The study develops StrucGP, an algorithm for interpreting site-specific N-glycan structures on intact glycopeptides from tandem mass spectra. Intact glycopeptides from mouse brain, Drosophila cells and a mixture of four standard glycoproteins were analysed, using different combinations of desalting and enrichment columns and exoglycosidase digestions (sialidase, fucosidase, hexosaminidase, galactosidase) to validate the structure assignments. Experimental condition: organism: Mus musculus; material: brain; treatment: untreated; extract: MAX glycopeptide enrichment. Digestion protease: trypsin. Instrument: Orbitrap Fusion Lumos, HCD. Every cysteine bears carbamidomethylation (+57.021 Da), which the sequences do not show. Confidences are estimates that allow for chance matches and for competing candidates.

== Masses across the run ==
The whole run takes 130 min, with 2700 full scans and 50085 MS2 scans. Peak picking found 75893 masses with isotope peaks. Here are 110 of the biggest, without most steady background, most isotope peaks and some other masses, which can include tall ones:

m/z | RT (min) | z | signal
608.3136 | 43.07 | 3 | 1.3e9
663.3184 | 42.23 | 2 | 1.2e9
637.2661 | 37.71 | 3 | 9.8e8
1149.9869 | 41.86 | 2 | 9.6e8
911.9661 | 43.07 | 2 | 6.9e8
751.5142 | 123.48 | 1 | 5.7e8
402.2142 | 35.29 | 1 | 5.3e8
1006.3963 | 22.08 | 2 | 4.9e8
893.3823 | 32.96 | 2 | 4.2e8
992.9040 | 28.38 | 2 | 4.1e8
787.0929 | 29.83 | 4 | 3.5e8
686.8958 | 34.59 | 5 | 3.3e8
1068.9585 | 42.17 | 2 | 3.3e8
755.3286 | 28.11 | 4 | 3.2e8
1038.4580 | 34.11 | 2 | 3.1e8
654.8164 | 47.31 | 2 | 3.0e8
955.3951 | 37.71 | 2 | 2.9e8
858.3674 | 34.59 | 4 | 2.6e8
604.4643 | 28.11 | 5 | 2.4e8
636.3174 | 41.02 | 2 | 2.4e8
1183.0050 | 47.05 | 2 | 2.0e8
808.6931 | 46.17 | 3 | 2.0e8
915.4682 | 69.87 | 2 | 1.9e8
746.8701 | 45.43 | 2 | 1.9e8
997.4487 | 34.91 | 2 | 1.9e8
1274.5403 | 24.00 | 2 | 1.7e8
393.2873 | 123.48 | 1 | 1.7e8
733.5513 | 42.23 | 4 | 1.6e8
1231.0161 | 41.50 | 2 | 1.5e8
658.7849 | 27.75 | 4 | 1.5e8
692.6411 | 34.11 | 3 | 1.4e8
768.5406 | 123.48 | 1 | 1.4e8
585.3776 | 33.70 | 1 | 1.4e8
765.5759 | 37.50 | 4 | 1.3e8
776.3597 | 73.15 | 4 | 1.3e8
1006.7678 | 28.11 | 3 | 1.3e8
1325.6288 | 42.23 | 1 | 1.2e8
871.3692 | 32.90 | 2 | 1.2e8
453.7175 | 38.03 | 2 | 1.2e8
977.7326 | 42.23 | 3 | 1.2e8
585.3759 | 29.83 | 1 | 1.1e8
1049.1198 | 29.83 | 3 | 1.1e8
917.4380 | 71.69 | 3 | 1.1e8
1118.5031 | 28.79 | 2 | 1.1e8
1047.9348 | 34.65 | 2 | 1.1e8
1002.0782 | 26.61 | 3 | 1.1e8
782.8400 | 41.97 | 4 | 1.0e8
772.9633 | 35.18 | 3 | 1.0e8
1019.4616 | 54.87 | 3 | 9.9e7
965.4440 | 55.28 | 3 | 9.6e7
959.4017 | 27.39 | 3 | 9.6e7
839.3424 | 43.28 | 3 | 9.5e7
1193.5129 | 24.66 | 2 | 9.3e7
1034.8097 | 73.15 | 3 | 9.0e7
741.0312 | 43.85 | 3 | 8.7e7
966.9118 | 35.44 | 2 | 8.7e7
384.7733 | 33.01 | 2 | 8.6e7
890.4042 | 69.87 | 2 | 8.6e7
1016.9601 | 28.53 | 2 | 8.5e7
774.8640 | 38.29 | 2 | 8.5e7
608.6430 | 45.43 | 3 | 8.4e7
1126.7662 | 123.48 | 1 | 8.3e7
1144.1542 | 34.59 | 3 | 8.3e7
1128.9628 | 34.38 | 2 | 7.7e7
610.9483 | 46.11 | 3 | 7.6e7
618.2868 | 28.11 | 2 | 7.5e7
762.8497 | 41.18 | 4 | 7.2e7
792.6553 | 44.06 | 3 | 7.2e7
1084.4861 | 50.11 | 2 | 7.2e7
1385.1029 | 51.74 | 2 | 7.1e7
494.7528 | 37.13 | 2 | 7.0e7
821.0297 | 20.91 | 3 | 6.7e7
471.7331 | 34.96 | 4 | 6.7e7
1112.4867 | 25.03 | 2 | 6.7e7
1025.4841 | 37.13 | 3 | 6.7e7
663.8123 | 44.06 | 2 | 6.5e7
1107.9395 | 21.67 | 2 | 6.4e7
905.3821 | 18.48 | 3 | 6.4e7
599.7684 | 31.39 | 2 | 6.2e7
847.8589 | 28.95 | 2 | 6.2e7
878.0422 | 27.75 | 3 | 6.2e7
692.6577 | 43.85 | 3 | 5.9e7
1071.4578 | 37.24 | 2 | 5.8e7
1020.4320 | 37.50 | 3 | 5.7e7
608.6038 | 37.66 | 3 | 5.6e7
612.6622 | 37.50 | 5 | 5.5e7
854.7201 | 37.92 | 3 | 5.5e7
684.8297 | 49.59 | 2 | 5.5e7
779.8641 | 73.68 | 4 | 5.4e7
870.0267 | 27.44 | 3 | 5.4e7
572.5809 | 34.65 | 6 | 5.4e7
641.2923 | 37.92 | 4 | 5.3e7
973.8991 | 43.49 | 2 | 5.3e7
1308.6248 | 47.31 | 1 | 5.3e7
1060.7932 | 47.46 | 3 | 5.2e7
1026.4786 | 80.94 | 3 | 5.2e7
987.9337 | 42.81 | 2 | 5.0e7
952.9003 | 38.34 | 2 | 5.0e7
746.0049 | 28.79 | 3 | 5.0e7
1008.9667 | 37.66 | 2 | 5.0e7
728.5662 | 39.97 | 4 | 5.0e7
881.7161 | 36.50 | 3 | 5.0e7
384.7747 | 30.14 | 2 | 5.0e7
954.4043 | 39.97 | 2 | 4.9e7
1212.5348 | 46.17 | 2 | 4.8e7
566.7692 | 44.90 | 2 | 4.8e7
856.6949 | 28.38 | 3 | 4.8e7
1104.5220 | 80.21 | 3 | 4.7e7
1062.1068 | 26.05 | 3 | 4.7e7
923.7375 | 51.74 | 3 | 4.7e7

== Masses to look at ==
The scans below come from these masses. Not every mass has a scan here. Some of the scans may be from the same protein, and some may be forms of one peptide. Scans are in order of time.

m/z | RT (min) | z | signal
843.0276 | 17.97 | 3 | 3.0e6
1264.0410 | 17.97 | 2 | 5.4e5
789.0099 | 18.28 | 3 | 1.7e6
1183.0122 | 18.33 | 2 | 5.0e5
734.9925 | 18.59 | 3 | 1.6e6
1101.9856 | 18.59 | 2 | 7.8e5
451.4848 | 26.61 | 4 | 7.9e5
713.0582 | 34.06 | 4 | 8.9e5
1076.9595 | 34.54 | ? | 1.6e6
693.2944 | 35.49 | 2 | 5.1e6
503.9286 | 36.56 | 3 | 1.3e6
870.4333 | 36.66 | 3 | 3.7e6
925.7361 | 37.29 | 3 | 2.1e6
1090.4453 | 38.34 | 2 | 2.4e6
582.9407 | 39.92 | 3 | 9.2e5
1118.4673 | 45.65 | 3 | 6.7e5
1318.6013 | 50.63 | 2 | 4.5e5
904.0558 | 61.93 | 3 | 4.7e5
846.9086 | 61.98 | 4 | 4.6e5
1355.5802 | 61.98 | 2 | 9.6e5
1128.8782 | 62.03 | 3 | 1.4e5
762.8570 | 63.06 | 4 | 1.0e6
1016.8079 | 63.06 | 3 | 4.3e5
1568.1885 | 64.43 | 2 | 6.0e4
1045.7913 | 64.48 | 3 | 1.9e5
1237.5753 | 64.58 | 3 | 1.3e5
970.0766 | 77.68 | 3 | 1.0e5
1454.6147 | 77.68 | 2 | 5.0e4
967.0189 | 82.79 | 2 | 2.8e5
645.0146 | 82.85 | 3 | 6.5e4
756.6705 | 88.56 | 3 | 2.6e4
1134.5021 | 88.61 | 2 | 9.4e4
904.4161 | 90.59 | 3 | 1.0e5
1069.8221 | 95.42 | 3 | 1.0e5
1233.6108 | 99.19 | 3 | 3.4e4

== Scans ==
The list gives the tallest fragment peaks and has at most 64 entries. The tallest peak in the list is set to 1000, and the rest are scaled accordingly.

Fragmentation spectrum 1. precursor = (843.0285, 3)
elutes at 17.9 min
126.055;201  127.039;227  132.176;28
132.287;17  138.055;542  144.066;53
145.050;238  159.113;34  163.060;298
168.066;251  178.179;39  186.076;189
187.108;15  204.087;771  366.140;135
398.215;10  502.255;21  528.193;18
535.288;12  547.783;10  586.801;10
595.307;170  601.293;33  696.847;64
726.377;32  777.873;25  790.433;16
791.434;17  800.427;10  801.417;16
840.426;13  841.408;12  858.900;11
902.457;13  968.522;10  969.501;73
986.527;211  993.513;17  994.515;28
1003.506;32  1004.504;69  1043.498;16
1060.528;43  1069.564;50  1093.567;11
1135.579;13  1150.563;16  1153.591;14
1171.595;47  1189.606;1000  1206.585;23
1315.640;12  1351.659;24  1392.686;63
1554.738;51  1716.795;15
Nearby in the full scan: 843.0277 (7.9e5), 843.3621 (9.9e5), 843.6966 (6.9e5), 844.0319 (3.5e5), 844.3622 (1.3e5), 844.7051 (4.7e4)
Assignment: SVTTSLHN(+1540.53)K
How sure: 90%
Assigned peaks:
138.055 oxonium HexNAc fragment
144.066 oxonium HexNAc fragment
159.113 a(2)
168.066 oxonium HexNAc-2H2O
186.076 oxonium HexNAc-H2O
187.108 b(2)
204.087 oxonium HexNAc
366.140 oxonium HexHexNAc
398.215 y(3)
528.193 oxonium Hex2HexNAc
595.307 Y1++
696.847 Y2++
726.377 b(7)
777.873 Y3++
800.427 y(7)
840.426 b(8)
858.900 Y4++
986.527 Y0
1189.606 Y1
1392.686 Y2
1554.738 Y3
1716.795 Y4

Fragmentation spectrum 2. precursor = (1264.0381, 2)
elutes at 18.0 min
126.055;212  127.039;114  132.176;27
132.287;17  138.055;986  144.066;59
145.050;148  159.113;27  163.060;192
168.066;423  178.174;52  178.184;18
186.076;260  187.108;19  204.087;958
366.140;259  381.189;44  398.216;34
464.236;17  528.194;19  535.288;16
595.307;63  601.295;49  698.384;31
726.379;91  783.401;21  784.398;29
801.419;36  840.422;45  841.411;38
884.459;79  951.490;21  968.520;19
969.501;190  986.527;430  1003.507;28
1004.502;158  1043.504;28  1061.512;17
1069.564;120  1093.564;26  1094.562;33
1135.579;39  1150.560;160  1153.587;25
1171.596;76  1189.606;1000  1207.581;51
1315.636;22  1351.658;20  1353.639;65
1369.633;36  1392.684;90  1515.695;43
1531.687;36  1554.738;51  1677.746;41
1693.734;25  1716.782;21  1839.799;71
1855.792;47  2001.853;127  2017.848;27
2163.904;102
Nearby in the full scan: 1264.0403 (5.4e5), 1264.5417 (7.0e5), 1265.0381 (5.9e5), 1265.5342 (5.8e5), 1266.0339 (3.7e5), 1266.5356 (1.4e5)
Assignment: SVTTSLHN(+1540.53)K
How sure: 90%
Assigned peaks:
138.055 oxonium HexNAc fragment
144.066 oxonium HexNAc fragment
159.113 a(2)
168.066 oxonium HexNAc-2H2O
186.076 oxonium HexNAc-H2O
187.108 b(2)
204.087 oxonium HexNAc
366.140 oxonium HexHexNAc
381.189 y(3)-NH3
398.216 y(3)
528.194 oxonium Hex2HexNAc
595.307 Y1++
698.384 a(7)
726.379 b(7)
783.401 y(7)-NH3
840.422 b(8)
986.527 Y0
1189.606 Y1
1392.684 Y2
1554.738 Y3
1716.782 Y4

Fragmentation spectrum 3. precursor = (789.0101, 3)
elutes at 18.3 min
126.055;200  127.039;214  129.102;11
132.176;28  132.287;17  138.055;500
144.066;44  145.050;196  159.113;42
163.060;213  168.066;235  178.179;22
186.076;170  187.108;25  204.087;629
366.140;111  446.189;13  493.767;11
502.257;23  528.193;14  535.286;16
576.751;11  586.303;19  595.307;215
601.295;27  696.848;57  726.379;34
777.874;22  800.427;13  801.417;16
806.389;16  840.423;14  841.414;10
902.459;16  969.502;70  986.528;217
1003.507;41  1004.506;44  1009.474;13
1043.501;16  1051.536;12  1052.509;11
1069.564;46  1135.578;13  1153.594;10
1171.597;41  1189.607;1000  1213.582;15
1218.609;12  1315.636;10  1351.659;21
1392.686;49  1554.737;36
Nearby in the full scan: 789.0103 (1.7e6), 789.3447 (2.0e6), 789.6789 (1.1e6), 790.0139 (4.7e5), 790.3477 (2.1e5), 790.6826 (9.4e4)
Assignment: SVTTSLHN(+1378.48)K
How sure: 90%
Assigned peaks:
129.102 y(1)-H2O
138.055 oxonium HexNAc fragment
144.066 oxonium HexNAc fragment
159.113 a(2)
168.066 oxonium HexNAc-2H2O
186.076 oxonium HexNAc-H2O
187.108 b(2)
204.087 oxonium HexNAc
366.140 oxonium HexHexNAc
493.767 Y0++
528.193 oxonium Hex2HexNAc
595.307 Y1++
696.848 Y2++
726.379 b(7)
777.874 Y3++
800.427 y(7)
840.423 b(8)
986.528 Y0
1189.607 Y1
1392.686 Y2
1554.737 Y3

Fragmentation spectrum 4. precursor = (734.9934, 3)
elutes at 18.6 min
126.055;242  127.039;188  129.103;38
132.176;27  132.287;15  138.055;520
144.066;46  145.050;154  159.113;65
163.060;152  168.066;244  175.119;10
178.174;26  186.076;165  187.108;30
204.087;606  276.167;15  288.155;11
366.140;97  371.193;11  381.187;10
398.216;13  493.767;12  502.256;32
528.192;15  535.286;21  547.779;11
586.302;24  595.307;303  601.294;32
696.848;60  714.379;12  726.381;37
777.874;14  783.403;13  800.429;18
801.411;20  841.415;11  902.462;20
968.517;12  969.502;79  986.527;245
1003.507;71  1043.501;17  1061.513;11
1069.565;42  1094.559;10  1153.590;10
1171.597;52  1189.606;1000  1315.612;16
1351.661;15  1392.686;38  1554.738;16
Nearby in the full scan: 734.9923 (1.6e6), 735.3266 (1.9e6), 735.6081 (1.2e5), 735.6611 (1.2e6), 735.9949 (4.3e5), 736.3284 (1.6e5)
Assignment: SVTTSLHNK carrying about 1216 Da of N-glycan of unsettled composition
How sure: 90%
Assigned peaks:
129.103 y(1)-H2O
138.055 oxonium HexNAc fragment
144.066 oxonium HexNAc fragment
159.113 a(2)
168.066 oxonium HexNAc-2H2O
186.076 oxonium HexNAc-H2O
187.108 b(2)
204.087 oxonium HexNAc
288.155 b(3)
366.140 oxonium HexHexNAc
371.193 b(4)-H2O
381.187 y(3)-NH3
398.216 y(3)
493.767 Y0++
528.192 oxonium Hex2HexNAc
595.307 Y1++
696.848 Y2++
726.381 b(7)
777.874 Y3++
783.403 y(7)-NH3
800.429 y(7)
986.527 Y0
1189.606 Y1
1392.686 Y2
1554.738 Y3

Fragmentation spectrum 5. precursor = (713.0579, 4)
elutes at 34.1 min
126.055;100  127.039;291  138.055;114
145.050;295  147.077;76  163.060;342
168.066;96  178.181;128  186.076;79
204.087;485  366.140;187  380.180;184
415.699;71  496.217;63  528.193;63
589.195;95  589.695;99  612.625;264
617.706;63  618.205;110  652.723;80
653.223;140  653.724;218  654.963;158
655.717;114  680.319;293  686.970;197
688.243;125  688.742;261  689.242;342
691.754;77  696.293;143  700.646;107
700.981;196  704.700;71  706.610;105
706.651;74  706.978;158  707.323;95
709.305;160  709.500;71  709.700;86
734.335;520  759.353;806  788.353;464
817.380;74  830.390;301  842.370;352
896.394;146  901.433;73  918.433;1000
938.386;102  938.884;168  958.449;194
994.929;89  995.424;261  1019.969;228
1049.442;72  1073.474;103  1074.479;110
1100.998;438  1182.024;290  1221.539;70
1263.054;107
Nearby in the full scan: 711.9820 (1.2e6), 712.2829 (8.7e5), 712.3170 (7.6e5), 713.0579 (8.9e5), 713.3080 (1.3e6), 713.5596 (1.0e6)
Assignment: unknown

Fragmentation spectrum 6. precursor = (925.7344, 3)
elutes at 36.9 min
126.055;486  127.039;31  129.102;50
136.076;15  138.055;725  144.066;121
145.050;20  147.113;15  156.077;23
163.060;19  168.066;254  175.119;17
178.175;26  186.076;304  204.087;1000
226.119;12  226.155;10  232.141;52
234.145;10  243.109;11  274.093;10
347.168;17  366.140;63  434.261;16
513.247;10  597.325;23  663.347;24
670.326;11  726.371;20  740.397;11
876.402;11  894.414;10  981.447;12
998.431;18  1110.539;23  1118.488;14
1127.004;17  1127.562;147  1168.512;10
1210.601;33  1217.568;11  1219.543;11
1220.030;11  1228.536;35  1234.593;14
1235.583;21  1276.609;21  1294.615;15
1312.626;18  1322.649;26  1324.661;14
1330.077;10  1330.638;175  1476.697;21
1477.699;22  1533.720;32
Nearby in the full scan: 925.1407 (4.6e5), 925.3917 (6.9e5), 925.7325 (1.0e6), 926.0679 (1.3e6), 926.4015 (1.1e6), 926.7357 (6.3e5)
Assignment: N(+1647.61)STVEYSLSK
How sure: 90%
Assigned peaks:
129.102 y(1)-H2O
136.076 Imm-Y
138.055 oxonium HexNAc fragment
144.066 oxonium HexNAc fragment
147.113 y(1)
168.066 oxonium HexNAc-2H2O
186.076 oxonium HexNAc-H2O
204.087 oxonium HexNAc
234.145 y(2)
366.140 oxonium HexHexNAc
434.261 y(4)
597.325 y(5)
726.371 y(6)
894.414 b(8)
981.447 b(9)
1127.562 Y0
1330.638 Y1
1476.697 Y1+Fuc
1477.699 Y1+Fuc M+1
1533.720 Y2

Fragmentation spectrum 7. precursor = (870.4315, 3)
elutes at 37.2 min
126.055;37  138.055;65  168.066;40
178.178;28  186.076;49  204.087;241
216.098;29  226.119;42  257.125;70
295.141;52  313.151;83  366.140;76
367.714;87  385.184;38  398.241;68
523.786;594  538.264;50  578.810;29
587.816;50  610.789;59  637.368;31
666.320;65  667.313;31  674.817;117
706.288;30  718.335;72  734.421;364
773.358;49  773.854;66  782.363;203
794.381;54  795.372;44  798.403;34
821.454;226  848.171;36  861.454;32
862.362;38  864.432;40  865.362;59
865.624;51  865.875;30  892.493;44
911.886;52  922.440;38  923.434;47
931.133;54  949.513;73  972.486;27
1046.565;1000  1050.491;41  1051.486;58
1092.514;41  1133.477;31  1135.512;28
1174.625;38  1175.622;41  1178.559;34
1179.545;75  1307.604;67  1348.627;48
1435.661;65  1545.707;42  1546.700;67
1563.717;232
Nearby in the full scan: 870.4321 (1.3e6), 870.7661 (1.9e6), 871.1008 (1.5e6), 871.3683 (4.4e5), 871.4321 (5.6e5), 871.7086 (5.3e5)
Assignment: GGTPPQQQQQ(+0.98)QQQQPGASPPAAPGPK
How sure: 40%
Other possibilities: GGTPPQQQQQQ(+0.98)QQQPGASPPAAPGPK [20%]; GGTPPQQQQQQQ(+0.98)QQPGASPPAAPGPK [20%]; GGTPPQQQQ(+0.98)QQQQQPGASPPAAPGPK [10%]
The fragments leave the site open.
Assigned peaks, assuming the first:
216.098 b(3)
226.119 internal-PQ
257.125 internal-QQ
295.141 b(4)-H2O
313.151 b(4)
367.714 y(8)++
385.184 internal-QQQ
398.241 y(4)
523.786 y(12)++
538.264 b(6)
578.810 y(13)-H2O++
587.816 y(13)++
637.368 y(7)
666.320 b(7)
734.421 y(8)
794.381 b(8)
821.454 y(9)
864.432 precursor-H2O+++
892.493 y(10)
922.440 b(9)
949.513 y(11)
972.486 y(19)++
1046.565 y(12)
1051.486 b(10)
1174.625 y(13)
1175.622 y(13) M+1
1179.545 b(11)
1307.604 b(12)
1435.661 b(13)
1545.707 b(14)-H2O
1546.700 b(14)-NH3
1563.717 b(14)

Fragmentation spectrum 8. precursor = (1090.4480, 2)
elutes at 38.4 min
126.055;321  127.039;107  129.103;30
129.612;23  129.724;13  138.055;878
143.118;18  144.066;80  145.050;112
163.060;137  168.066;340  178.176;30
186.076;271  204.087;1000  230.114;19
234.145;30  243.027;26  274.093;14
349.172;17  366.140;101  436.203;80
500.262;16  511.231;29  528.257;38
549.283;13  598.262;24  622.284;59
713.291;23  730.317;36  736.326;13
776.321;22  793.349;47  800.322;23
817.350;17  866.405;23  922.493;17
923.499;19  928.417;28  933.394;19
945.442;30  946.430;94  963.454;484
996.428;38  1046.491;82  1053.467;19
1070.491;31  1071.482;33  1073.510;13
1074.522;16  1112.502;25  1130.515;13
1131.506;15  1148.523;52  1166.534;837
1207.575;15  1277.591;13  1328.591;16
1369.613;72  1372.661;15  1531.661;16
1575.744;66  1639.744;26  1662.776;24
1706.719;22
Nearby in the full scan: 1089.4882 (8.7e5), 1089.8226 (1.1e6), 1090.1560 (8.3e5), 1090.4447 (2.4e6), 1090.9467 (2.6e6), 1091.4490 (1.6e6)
Assignment: GIGN(+1216.42)WSDSK
How sure: 90%
Assigned peaks:
129.103 y(1)-H2O
138.055 oxonium HexNAc fragment
143.118 a(2)
144.066 oxonium HexNAc fragment
168.066 oxonium HexNAc-2H2O
186.076 oxonium HexNAc-H2O
204.087 oxonium HexNAc
234.145 y(2)
349.172 y(3)
366.140 oxonium HexHexNAc
436.203 y(4)
500.262 a(5)
511.231 b(5)-NH3
528.257 b(5)
598.262 b(6)-NH3
622.284 y(5)
713.291 b(7)-NH3
730.317 b(7)
736.326 y(6)
776.321 y(7)-NH3
793.349 y(7)
800.322 b(8)-NH3
817.350 b(8)
963.454 Y0
1166.534 Y1
1369.613 Y2
1531.661 Y3

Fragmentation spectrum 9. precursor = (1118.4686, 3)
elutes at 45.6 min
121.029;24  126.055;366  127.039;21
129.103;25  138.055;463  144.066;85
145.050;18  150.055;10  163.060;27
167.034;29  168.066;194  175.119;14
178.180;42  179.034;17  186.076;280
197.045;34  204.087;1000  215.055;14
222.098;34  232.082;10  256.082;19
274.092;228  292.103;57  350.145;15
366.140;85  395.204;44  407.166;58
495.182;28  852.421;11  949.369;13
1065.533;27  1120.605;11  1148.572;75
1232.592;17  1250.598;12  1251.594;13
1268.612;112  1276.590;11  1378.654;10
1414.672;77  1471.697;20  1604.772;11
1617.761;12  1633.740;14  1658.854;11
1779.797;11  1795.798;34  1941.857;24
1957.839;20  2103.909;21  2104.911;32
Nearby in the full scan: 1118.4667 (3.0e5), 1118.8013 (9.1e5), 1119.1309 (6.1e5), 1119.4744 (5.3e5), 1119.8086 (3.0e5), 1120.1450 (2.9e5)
Assignment: NVTLQDYGR plus an N-glycan near 2288 Da; its composition is open
How sure: 90%
Assigned peaks:
138.055 oxonium HexNAc fragment
144.066 oxonium HexNAc fragment
168.066 oxonium HexNAc-2H2O
175.119 y(1)
186.076 oxonium HexNAc-H2O
204.087 oxonium HexNAc
274.092 oxonium NeuAc-H2O
292.103 oxonium NeuAc
366.140 oxonium HexHexNAc
395.204 y(3)
852.421 y(7)
1065.533 Y0
1268.612 Y1
1414.672 Y1+Fuc
1471.697 Y2
1617.761 Y2+Fuc
1633.740 Y3
1795.798 Y4
1957.839 Y5

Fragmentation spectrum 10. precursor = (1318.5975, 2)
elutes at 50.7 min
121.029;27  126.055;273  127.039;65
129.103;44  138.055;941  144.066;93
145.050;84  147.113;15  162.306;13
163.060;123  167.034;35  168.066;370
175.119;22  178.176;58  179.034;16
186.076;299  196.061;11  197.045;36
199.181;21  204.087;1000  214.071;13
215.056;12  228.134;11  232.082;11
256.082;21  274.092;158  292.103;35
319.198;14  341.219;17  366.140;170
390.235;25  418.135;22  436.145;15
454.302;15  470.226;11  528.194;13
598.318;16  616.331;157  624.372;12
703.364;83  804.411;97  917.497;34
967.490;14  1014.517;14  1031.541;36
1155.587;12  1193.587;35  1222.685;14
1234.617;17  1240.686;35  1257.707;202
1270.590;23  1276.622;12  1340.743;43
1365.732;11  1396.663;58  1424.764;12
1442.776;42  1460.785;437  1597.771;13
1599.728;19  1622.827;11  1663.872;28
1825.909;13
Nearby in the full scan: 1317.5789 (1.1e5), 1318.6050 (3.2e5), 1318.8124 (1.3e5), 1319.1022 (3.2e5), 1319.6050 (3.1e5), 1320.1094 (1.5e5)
Assignment: LLNLTSPEATAK carrying about 1378 Da of N-glycan of unsettled composition
How sure: 90%
Assigned peaks:
129.103 y(1)-H2O
138.055 oxonium HexNAc fragment
144.066 oxonium HexNAc fragment
147.113 y(1)
168.066 oxonium HexNAc-2H2O
186.076 oxonium HexNAc-H2O
199.181 a(2)
204.087 oxonium HexNAc
228.134 internal-LN
319.198 y(3)
341.219 b(3)
366.140 oxonium HexHexNAc
390.235 y(4)
454.302 b(4)
470.226 internal-PEATA
528.194 oxonium Hex2HexNAc
598.318 y(6)-H2O
616.331 y(6)
624.372 b(6)-H2O
703.364 y(7)
804.411 y(8)
917.497 y(9)
1014.517 y(10)-NH3
1031.541 y(10)
1257.707 Y0
1460.785 Y1
1663.872 Y2
1825.909 Y3

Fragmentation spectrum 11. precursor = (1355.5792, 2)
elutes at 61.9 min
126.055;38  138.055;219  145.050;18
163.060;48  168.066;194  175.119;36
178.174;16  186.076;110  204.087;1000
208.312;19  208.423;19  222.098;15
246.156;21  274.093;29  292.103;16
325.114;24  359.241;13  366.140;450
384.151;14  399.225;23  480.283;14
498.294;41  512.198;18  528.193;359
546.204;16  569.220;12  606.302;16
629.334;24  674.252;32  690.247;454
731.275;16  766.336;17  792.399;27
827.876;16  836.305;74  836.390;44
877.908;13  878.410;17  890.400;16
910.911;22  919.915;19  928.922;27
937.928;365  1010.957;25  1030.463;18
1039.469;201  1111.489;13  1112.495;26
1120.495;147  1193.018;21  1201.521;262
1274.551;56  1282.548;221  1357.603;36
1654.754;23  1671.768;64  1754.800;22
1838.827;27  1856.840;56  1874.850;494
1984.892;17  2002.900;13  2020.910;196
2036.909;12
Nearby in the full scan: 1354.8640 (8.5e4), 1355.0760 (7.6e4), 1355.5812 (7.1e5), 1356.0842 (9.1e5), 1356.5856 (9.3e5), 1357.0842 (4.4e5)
Assignment: ELGVVMYNCSCLAR, glycosylated (about 1038 Da of glycan, composition uncertain)
How sure: 90%
Assigned peaks:
138.055 oxonium HexNAc fragment
168.066 oxonium HexNAc-2H2O
175.119 y(1)
186.076 oxonium HexNAc-H2O
204.087 oxonium HexNAc
246.156 y(2)
359.241 y(3)
366.140 oxonium HexHexNAc
399.225 b(4)
480.283 b(5)-H2O
498.294 b(5)
512.198 oxonium HexHexNAcFuc
528.193 oxonium Hex2HexNAc
606.302 y(5)
629.334 b(6)
766.336 y(6)
792.399 b(7)
836.390 Y0++
937.928 Y1++
1010.957 Y1+Fuc++
1039.469 Y2++
1112.495 Y2+Fuc++
1120.495 Y3++
1201.521 Y4++
1282.548 Y5++
1671.768 Y0
1874.850 Y1
2020.910 Y1+Fuc

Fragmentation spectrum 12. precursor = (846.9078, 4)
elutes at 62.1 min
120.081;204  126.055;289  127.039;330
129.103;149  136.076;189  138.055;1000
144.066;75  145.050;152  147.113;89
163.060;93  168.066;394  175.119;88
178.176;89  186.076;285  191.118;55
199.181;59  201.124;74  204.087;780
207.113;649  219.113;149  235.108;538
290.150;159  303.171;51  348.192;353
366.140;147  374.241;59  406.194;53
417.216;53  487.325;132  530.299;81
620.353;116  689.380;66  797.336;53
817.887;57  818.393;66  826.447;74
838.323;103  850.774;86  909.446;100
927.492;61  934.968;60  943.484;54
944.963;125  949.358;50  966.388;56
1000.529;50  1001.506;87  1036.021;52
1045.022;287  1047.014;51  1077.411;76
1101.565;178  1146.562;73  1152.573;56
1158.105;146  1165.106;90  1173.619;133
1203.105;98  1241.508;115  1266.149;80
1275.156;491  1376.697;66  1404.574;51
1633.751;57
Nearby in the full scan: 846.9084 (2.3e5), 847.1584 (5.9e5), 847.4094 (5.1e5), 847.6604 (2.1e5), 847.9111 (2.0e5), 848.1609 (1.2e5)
Assignment: SFLLSLAALHDNHTHSDIQVK carrying about 1038 Da of N-glycan of unsettled composition
How sure: 90%
Assigned peaks:
120.081 Imm-F
129.103 y(1)-H2O
138.055 oxonium HexNAc fragment
144.066 oxonium HexNAc fragment
147.113 y(1)
168.066 oxonium HexNAc-2H2O
186.076 oxonium HexNAc-H2O
201.124 internal-LS
204.087 oxonium HexNAc
207.113 a(2)
235.108 b(2)
348.192 b(3)
366.140 oxonium HexHexNAc
374.241 y(3)
487.325 y(4)
530.299 b(5)-H2O
689.380 y(6)
826.447 y(7)
927.492 y(8)
934.968 y(17)-NH3++
943.484 y(17)++
1173.619 Y0++
1275.156 Y1++
1376.697 Y2++

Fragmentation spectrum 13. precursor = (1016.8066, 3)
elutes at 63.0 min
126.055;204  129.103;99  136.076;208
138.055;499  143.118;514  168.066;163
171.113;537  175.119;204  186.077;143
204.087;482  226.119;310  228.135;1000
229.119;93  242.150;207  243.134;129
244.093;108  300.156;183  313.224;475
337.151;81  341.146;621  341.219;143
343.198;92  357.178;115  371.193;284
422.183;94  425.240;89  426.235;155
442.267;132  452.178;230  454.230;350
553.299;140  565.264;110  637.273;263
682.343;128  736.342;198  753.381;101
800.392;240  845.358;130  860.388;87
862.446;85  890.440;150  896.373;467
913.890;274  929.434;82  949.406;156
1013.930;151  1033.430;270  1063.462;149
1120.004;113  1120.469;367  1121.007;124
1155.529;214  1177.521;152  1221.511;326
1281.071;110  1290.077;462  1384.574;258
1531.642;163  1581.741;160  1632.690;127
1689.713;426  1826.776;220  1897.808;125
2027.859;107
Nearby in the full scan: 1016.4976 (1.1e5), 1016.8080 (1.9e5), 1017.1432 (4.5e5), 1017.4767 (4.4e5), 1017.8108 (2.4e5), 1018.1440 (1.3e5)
Assignment: VAGLEPQDLVEAHGTFYTSHCVNTSCR
How sure: 99%
Assigned peaks:
136.076 Imm-Y
143.118 a(2)
171.113 b(2)
175.119 y(1)
226.119 internal-PQ
228.135 b(3)
229.119 internal-DL
242.150 internal-AGL
243.134 internal-LE
244.093 internal-QD
300.156 internal-GLE
313.224 a(4)
341.146 internal-PQD
341.219 b(4)
357.178 internal-QDL
371.193 internal-AGLE
422.183 y(3)
454.230 internal-PQDL
553.299 internal-PQDLV
637.273 y(5)
682.343 internal-PQDLVE
736.342 y(6)
845.358 y(14)++
896.373 y(7)
913.890 y(15)++
949.406 y(16)++
1013.930 y(17)++
1033.430 y(8)
1063.462 y(18)++
1120.004 y(19)++
1120.469 y(9)
1177.521 y(20)++
1221.511 y(10)
1281.071 y(22)-H2O++
1290.077 y(22)++
1384.574 y(11)
1531.642 y(12)
1632.690 y(13)
1689.713 y(14)
1826.776 y(15)
1897.808 y(16)
Probable second peptide in the scan: ASQPSPPAQEAGYSTLAQSYTPDHPSELPEEPSSPQER/4 at m/z 1017.23, with y(7) 800.392, y(8) 929.434, y(10) 1155.529, y(14) 1581.741

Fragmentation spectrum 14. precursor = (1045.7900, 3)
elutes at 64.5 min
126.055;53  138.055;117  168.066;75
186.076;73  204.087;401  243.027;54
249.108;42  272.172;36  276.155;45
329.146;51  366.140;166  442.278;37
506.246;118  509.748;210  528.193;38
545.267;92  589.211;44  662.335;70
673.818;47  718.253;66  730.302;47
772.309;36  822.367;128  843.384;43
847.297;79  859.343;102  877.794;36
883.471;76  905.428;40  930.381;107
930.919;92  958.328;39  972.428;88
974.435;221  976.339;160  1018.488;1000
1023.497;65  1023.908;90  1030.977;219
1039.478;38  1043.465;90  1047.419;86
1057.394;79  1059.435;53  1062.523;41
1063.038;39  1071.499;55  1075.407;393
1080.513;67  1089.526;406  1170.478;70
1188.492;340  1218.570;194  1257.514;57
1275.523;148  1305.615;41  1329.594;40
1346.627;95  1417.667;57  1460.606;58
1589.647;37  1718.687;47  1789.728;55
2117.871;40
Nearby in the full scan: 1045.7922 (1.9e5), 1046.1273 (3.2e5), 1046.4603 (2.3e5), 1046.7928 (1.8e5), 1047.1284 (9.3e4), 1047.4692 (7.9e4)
Assignment: GGSEEEEEEVLSGQEEAQEAPVCGVTEEK
How sure: 99%
Assigned peaks:
276.155 y(2)
329.146 internal-EAQ
506.246 y(4)
509.748 y(9)++
545.267 y(10)++
589.211 b(6)
662.335 y(6)
673.818 y(12)++
718.253 b(7)
822.367 y(7)
847.297 b(8)
930.919 y(17)++
958.328 b(9)-H2O
974.435 y(18)++
976.339 b(9)
1018.488 y(9)
1030.977 y(19)++
1047.419 a(10)
1057.394 b(10)-H2O
1075.407 b(10)
1080.513 y(20)++
1089.526 y(10)
1170.478 b(11)-H2O
1188.492 b(11)
1218.570 y(11)
1257.514 b(12)-H2O
1275.523 b(12)
1329.594 y(12)-NH3
1346.627 y(12)
1417.667 y(13)
1460.606 b(14)
1589.647 b(15)
1718.687 b(16)
1789.728 b(17)
2117.871 b(20)

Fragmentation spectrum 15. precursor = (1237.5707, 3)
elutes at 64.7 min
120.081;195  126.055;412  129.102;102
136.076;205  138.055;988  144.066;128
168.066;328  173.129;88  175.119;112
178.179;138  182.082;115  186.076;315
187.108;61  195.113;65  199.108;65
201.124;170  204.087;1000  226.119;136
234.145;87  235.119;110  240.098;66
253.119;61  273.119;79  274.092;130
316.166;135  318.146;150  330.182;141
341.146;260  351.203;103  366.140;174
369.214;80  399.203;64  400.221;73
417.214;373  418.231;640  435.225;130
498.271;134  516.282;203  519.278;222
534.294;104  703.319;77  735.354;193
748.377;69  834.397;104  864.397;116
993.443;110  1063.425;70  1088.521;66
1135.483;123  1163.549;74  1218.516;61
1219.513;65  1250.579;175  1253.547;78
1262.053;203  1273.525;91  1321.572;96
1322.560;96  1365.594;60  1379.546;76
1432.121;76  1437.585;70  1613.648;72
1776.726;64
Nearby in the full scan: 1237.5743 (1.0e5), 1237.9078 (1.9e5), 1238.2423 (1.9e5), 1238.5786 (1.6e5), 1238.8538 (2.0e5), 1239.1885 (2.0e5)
Assignment: VTFSVVSQPQDPHQGSLQSCYDSGLEESETPSSK
How sure: 90%
Assigned peaks:
120.081 Imm-F
129.102 y(1)-H2O
136.076 Imm-Y
173.129 a(2)
201.124 b(2)
234.145 y(2)
273.119 internal-QGS
330.182 b(3)-H2O
341.146 internal-PQD
400.221 y(4)-H2O
417.214 b(4)-H2O
418.231 y(4)
435.225 b(4)
516.282 b(5)-H2O
519.278 y(5)
534.294 b(5)
703.319 internal-PQDPHQ
735.354 y(7)
864.397 y(8)
993.443 y(9)
1088.521 y(10)-H2O
1163.549 y(11)
1250.579 y(12)
1253.547 y(23)-NH3++
1262.053 y(23)++
1365.594 y(13)
1432.121 y(26)++

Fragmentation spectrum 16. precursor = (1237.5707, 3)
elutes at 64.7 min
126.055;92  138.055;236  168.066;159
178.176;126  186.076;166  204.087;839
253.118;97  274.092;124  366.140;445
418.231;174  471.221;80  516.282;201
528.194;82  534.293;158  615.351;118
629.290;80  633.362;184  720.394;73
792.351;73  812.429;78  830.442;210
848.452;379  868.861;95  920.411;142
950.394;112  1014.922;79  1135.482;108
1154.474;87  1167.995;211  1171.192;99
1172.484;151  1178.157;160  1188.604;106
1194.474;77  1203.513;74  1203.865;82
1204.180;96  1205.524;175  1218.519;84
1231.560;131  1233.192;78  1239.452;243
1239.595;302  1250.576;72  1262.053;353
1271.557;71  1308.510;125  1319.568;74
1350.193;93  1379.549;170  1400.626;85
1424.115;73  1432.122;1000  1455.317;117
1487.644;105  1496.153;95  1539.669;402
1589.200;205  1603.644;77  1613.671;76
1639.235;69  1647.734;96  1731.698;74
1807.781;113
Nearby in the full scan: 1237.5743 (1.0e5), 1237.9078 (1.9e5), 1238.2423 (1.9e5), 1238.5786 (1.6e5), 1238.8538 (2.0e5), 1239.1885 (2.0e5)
The same precursor as scan 15 and at about the same time. The peaks in common include scan 15's b(5), y(4), y(12), y(23)++ and y(26)++.
Assignment: VTFSVVSQPQDPHQGSLQSCYDSGLEESETPSSK
How sure: 60%
Assigned peaks:
418.231 y(4)
516.282 b(5)-H2O
534.293 b(5)
615.351 b(6)-H2O
633.362 b(6)
720.394 b(7)
830.442 b(8)-H2O
848.452 b(8)
1231.560 precursor-H2O+++
1250.576 y(12)
1262.053 y(23)++
1319.568 y(24)++
1432.122 y(26)++
1487.644 y(27)-NH3++
1496.153 y(27)++
1539.669 y(28)++
1589.200 y(29)++

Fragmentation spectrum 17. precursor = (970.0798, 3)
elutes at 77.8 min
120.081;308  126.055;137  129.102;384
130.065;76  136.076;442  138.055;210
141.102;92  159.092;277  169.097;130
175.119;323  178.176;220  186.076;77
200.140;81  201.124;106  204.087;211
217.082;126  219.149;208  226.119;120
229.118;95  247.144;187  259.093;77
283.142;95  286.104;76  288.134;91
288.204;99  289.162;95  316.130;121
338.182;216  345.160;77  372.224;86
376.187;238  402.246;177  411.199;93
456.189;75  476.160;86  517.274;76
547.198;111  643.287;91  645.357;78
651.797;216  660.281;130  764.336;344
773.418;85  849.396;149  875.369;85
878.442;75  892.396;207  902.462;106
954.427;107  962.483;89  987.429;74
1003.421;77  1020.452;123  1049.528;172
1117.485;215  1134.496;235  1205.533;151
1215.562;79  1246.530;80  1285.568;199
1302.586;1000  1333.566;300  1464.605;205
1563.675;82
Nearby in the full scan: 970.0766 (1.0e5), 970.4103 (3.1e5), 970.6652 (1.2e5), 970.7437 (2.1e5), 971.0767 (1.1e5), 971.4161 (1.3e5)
Assignment: WECAIFDSYSESMPANQQSCDLNR
How sure: 99%
Assigned peaks:
120.081 Imm-F
136.076 Imm-Y
141.102 internal-PA-CO
159.092 Imm-W
169.097 internal-PA
175.119 y(1)
201.124 internal-DL-CO
217.082 internal-SE
229.118 internal-DL
283.142 internal-PAN
288.134 a(2)
289.162 y(2)
316.130 b(2)
345.160 internal-CAI
376.187 internal-IFD
402.246 y(3)
411.199 internal-PANQ
476.160 b(3)
517.274 y(4)
547.198 b(4)
643.287 y(11)-NH3++
651.797 y(11)++
660.281 b(5)
764.336 y(6)
875.369 y(7)-NH3
892.396 y(7)
1003.421 y(8)-NH3
1020.452 y(8)
1134.496 y(9)
1205.533 y(10)
1285.568 y(11)-NH3
1302.586 y(11)

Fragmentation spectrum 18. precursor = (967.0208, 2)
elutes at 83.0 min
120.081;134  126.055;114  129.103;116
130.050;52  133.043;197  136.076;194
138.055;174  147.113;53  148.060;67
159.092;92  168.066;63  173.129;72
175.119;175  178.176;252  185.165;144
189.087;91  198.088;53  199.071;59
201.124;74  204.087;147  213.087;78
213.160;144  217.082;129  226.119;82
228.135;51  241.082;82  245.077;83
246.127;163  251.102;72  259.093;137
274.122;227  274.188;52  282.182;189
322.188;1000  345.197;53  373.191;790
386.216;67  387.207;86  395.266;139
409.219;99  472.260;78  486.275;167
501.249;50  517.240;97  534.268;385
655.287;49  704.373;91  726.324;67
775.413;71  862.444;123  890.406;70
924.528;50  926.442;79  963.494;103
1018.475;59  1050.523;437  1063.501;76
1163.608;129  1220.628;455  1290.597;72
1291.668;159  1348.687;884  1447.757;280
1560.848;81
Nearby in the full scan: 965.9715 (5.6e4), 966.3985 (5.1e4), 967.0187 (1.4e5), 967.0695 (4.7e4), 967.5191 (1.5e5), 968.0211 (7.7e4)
Assignment: VICLVGAGISTSAGIPDFR
How sure: 99%
Assigned peaks:
120.081 Imm-F
133.043 Imm-C(cam)
173.129 internal-IS-CO
175.119 y(1)
185.165 a(2)
189.087 internal-ST
201.124 internal-IS
213.087 internal-PD
213.160 b(2)
228.135 internal-VGA
246.127 internal-IC-CO
274.122 internal-IC
322.188 y(2)
345.197 a(3)
373.191 b(3)
387.207 internal-ICL
486.275 b(4)
517.240 y(4)-NH3
534.268 y(4)
704.373 y(6)
775.413 y(7)
862.444 y(8)
963.494 y(9)
1050.523 y(10)
1163.608 y(11)
1220.628 y(12)
1291.668 y(13)
1348.687 y(14)
1447.757 y(15)
1560.848 y(16)

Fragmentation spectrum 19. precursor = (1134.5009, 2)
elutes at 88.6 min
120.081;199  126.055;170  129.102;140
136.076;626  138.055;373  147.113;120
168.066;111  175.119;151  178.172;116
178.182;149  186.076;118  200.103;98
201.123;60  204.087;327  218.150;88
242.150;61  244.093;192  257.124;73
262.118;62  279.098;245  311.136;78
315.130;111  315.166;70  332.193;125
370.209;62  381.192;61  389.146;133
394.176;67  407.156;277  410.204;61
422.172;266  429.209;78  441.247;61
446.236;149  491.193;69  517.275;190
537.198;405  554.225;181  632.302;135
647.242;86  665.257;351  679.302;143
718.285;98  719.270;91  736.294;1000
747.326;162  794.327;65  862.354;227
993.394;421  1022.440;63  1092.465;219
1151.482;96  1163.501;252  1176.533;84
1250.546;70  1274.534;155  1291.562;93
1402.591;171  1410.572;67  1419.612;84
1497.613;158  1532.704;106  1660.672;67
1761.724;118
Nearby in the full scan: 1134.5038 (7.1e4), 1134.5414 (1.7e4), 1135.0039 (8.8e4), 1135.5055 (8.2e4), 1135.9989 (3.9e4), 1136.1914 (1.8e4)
Assignment: (-17.03)-QFYDQALQQAVMDDDANNAK
How sure: 99%
Assigned peaks:
120.081 Imm-F
129.102 y(1)-H2O
136.076 Imm-Y
147.113 y(1)
200.103 internal-QA
201.123 y(2)-NH3
218.150 y(2)
242.150 internal-LQ
244.093 internal-DQ
257.124 internal-QQ
279.098 internal-YD
315.130 internal-DQA
315.166 y(3)-NH3
332.193 y(3)
370.209 internal-LQQ
394.176 a(3)
407.156 internal-YDQ
422.172 b(3)
429.209 y(4)-NH3
441.247 internal-QALQ
446.236 y(4)
517.275 y(5)
537.198 b(4)
554.225 internal-FYDQ
632.302 y(6)
647.242 b(5)-H2O
665.257 b(5)
718.285 b(6)-H2O
719.270 b(6)-NH3
736.294 b(6)
747.326 y(7)
862.354 y(8)
993.394 y(9)
1092.465 y(10)
1163.501 y(11)
1176.533 b(10)
1274.534 y(12)-NH3
1291.562 y(12)
1402.591 y(13)-NH3
1419.612 y(13)
1532.704 y(14)

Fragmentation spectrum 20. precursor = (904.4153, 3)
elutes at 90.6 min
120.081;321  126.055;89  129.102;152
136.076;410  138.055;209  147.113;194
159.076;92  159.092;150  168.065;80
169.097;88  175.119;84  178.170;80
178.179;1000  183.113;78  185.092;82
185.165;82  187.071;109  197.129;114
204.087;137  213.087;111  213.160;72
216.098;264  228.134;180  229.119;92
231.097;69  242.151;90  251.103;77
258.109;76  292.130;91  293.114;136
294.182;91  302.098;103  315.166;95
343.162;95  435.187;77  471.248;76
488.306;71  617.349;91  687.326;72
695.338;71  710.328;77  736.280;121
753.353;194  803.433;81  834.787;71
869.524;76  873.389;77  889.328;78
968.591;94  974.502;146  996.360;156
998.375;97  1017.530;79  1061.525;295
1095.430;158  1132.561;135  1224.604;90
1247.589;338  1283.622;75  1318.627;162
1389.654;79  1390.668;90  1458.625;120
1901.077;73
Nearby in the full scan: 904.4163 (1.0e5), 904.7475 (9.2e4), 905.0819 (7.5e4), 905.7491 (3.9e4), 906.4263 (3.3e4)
Assignment: none found

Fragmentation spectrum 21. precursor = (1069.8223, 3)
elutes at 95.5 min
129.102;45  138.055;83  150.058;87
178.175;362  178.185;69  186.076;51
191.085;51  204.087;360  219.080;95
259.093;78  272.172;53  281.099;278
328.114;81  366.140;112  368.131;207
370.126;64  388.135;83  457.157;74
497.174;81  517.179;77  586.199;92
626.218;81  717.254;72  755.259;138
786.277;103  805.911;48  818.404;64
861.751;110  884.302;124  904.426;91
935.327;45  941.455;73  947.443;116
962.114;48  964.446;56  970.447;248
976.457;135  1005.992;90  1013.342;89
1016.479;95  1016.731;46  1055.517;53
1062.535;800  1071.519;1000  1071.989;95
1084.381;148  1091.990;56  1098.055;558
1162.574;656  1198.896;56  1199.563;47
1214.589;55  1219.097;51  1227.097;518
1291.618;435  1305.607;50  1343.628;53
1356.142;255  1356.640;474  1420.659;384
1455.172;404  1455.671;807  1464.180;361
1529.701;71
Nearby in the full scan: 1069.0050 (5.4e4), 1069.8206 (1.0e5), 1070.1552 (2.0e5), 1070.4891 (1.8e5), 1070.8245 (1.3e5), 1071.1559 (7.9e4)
Assignment: KYGGITSFENTAIEVDREIAEEEEESMM
How sure: 90%
Assigned peaks:
150.058 y(1)
191.085 internal-SM-CO
219.080 internal-SM
259.093 internal-EE
281.099 y(2)
368.131 y(3)
370.126 internal-EEE-H2O
388.135 internal-EEE
497.174 y(4)
517.179 internal-EEEE
626.218 y(5)
755.259 y(6)
805.911 b(15)++
884.302 y(7)
1005.992 b(18)++
1013.342 y(8)
1062.535 b(19)++
1084.381 y(9)
1098.055 b(20)++
1162.574 b(21)++
1227.097 b(22)++
1291.618 b(23)++
1356.142 b(24)++
1356.640 b(24)++ M+1
1420.659 b(25)++
1455.172 b(26)-H2O++
1455.671 b(26)-NH3++
1464.180 b(26)++
1529.701 b(27)++

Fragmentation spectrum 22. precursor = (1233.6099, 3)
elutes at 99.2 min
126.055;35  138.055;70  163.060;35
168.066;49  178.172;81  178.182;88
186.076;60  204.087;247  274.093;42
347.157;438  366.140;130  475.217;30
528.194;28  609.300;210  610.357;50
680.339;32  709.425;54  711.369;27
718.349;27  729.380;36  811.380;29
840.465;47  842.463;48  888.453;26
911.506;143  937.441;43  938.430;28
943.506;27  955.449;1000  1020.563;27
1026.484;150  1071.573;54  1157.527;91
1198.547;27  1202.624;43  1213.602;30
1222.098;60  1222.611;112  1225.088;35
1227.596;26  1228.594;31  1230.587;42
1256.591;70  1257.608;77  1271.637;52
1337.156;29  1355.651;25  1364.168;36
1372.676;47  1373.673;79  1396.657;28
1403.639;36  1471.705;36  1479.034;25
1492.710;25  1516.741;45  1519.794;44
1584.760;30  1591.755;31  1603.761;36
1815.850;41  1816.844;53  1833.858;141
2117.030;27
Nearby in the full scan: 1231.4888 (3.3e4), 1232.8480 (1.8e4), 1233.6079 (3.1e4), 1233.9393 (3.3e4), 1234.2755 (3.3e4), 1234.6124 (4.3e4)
Assignment: AEAVATSVLTQMADQSTEPALSQIVMAPPSQAQPSGS
How sure: 90%
Assigned peaks:
347.157 y(4)
475.217 y(5)
609.300 internal-PPSQAQ
610.357 internal-PALSQI
711.369 b(8)-H2O
729.380 b(8)
842.463 b(9)
937.441 y(10)-H2O
938.430 y(10)-NH3
943.506 b(10)
955.449 y(10)
1026.484 y(11)
1071.573 b(11)
1157.527 y(12)
1202.624 b(12)
1227.596 precursor-H2O+++
1256.591 y(13)
1516.741 b(15)
1584.760 y(16)
1603.761 b(16)
1815.850 b(18)-H2O
1816.844 b(18)-NH3
1833.858 b(18)

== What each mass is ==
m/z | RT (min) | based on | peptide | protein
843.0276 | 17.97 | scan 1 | SVTTSLHN(+1540.53)K | Sorl1
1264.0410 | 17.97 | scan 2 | SVTTSLHN(+1540.53)K | Sorl1
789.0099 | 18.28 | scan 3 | SVTTSLHN(+1378.48)K | Sorl1
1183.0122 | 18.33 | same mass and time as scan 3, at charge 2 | SVTTSLHN(+1378.48)K | Sorl1
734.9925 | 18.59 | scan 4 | SVTTSLHNK, glycosylated (about 1216 Da of glycan, composition uncertain) | Sorl1
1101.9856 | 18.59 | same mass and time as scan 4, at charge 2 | SVTTSLHNK with an N-glycan of about 1216 Da, composition not settled | Sorl1
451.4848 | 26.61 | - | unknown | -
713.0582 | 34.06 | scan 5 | unknown | -
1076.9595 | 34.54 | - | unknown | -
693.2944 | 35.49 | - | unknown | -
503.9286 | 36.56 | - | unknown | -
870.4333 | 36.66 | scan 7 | GGTPPQQQQQ(+0.98)QQQQPGASPPAAPGPK (site uncertain) | Gls
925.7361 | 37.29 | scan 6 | N(+1647.61)STVEYSLSK | Sorl1
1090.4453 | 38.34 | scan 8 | GIGN(+1216.42)WSDSK | Sorl1
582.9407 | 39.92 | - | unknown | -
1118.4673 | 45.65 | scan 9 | NVTLQDYGR plus an N-glycan near 2288 Da; its composition is open | Hapln4
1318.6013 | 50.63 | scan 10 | LLNLTSPEATAK carrying about 1378 Da of N-glycan of unsettled composition | Entpd2
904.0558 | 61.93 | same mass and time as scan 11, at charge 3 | ELGVVMYNCSCLAR plus an N-glycan near 1038 Da; its composition is open | Pld3
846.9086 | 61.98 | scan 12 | SFLLSLAALHDNHTHSDIQVK, glycosylated (about 1038 Da of glycan, composition uncertain) | Pld3
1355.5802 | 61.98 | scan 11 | ELGVVMYNCSCLAR, glycosylated (about 1038 Da of glycan, composition uncertain) | Pld3
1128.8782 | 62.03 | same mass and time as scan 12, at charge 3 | SFLLSLAALHDNHTHSDIQVK plus an N-glycan near 1038 Da; its composition is open | Pld3
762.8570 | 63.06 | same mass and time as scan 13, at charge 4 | VAGLEPQDLVEAHGTFYTSHCVNTSCR | Sirt2
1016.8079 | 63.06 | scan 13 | VAGLEPQDLVEAHGTFYTSHCVNTSCR | Sirt2
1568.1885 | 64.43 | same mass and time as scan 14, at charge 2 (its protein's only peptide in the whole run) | GGSEEEEEEVLSGQEEAQEAPVCGVTEEK | Tmem119 (rests on one peptide)
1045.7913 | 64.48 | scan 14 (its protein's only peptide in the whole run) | GGSEEEEEEVLSGQEEAQEAPVCGVTEEK | Tmem119 (rests on one peptide)
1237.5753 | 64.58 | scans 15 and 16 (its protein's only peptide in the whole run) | VTFSVVSQPQDPHQGSLQSCYDSGLEESETPSSK | Pcdh7 (rests on one peptide)
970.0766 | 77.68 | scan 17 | WECAIFDSYSESMPANQQSCDLNR | Reps2
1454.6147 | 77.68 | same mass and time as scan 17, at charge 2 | WECAIFDSYSESMPANQQSCDLNR | Reps2
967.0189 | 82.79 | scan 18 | VICLVGAGISTSAGIPDFR | Sirt2
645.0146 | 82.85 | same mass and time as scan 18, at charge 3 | VICLVGAGISTSAGIPDFR | Sirt2
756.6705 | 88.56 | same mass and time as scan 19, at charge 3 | (-17.03)-QFYDQALQQAVMDDDANNAK | Cd81
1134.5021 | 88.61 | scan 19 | (-17.03)-QFYDQALQQAVMDDDANNAK | Cd81
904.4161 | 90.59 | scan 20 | unknown | -
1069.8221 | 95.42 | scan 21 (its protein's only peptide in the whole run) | KYGGITSFENTAIEVDREIAEEEEESMM | Slc6a7 (rests on one peptide)
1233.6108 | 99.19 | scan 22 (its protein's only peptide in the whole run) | AEAVATSVLTQMADQSTEPALSQIVMAPPSQAQPSGS | Atf2 (rests on one peptide)

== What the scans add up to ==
- Scans 1, 2, 3, 4, 6 and 8: 3 peptides of Sortilin-related receptor (Sorl1, O88307). These scans cover residues 1730-1738, 1888-1896 and 1987-1996 of its 2215 residues.
- Scans 11 and 12: 2 peptides of 5'-3' exonuclease PLD3 (Pld3, O35405). These scans cover residues 227-240 and 374-394 of its 488 residues.
- Scans 13 and 18: 2 peptides of NAD-dependent protein deacetylase sirtuin-2 (Sirt2, Q8VDQ8). These scans cover residues 79-97 and 175-201 of its 389 residues.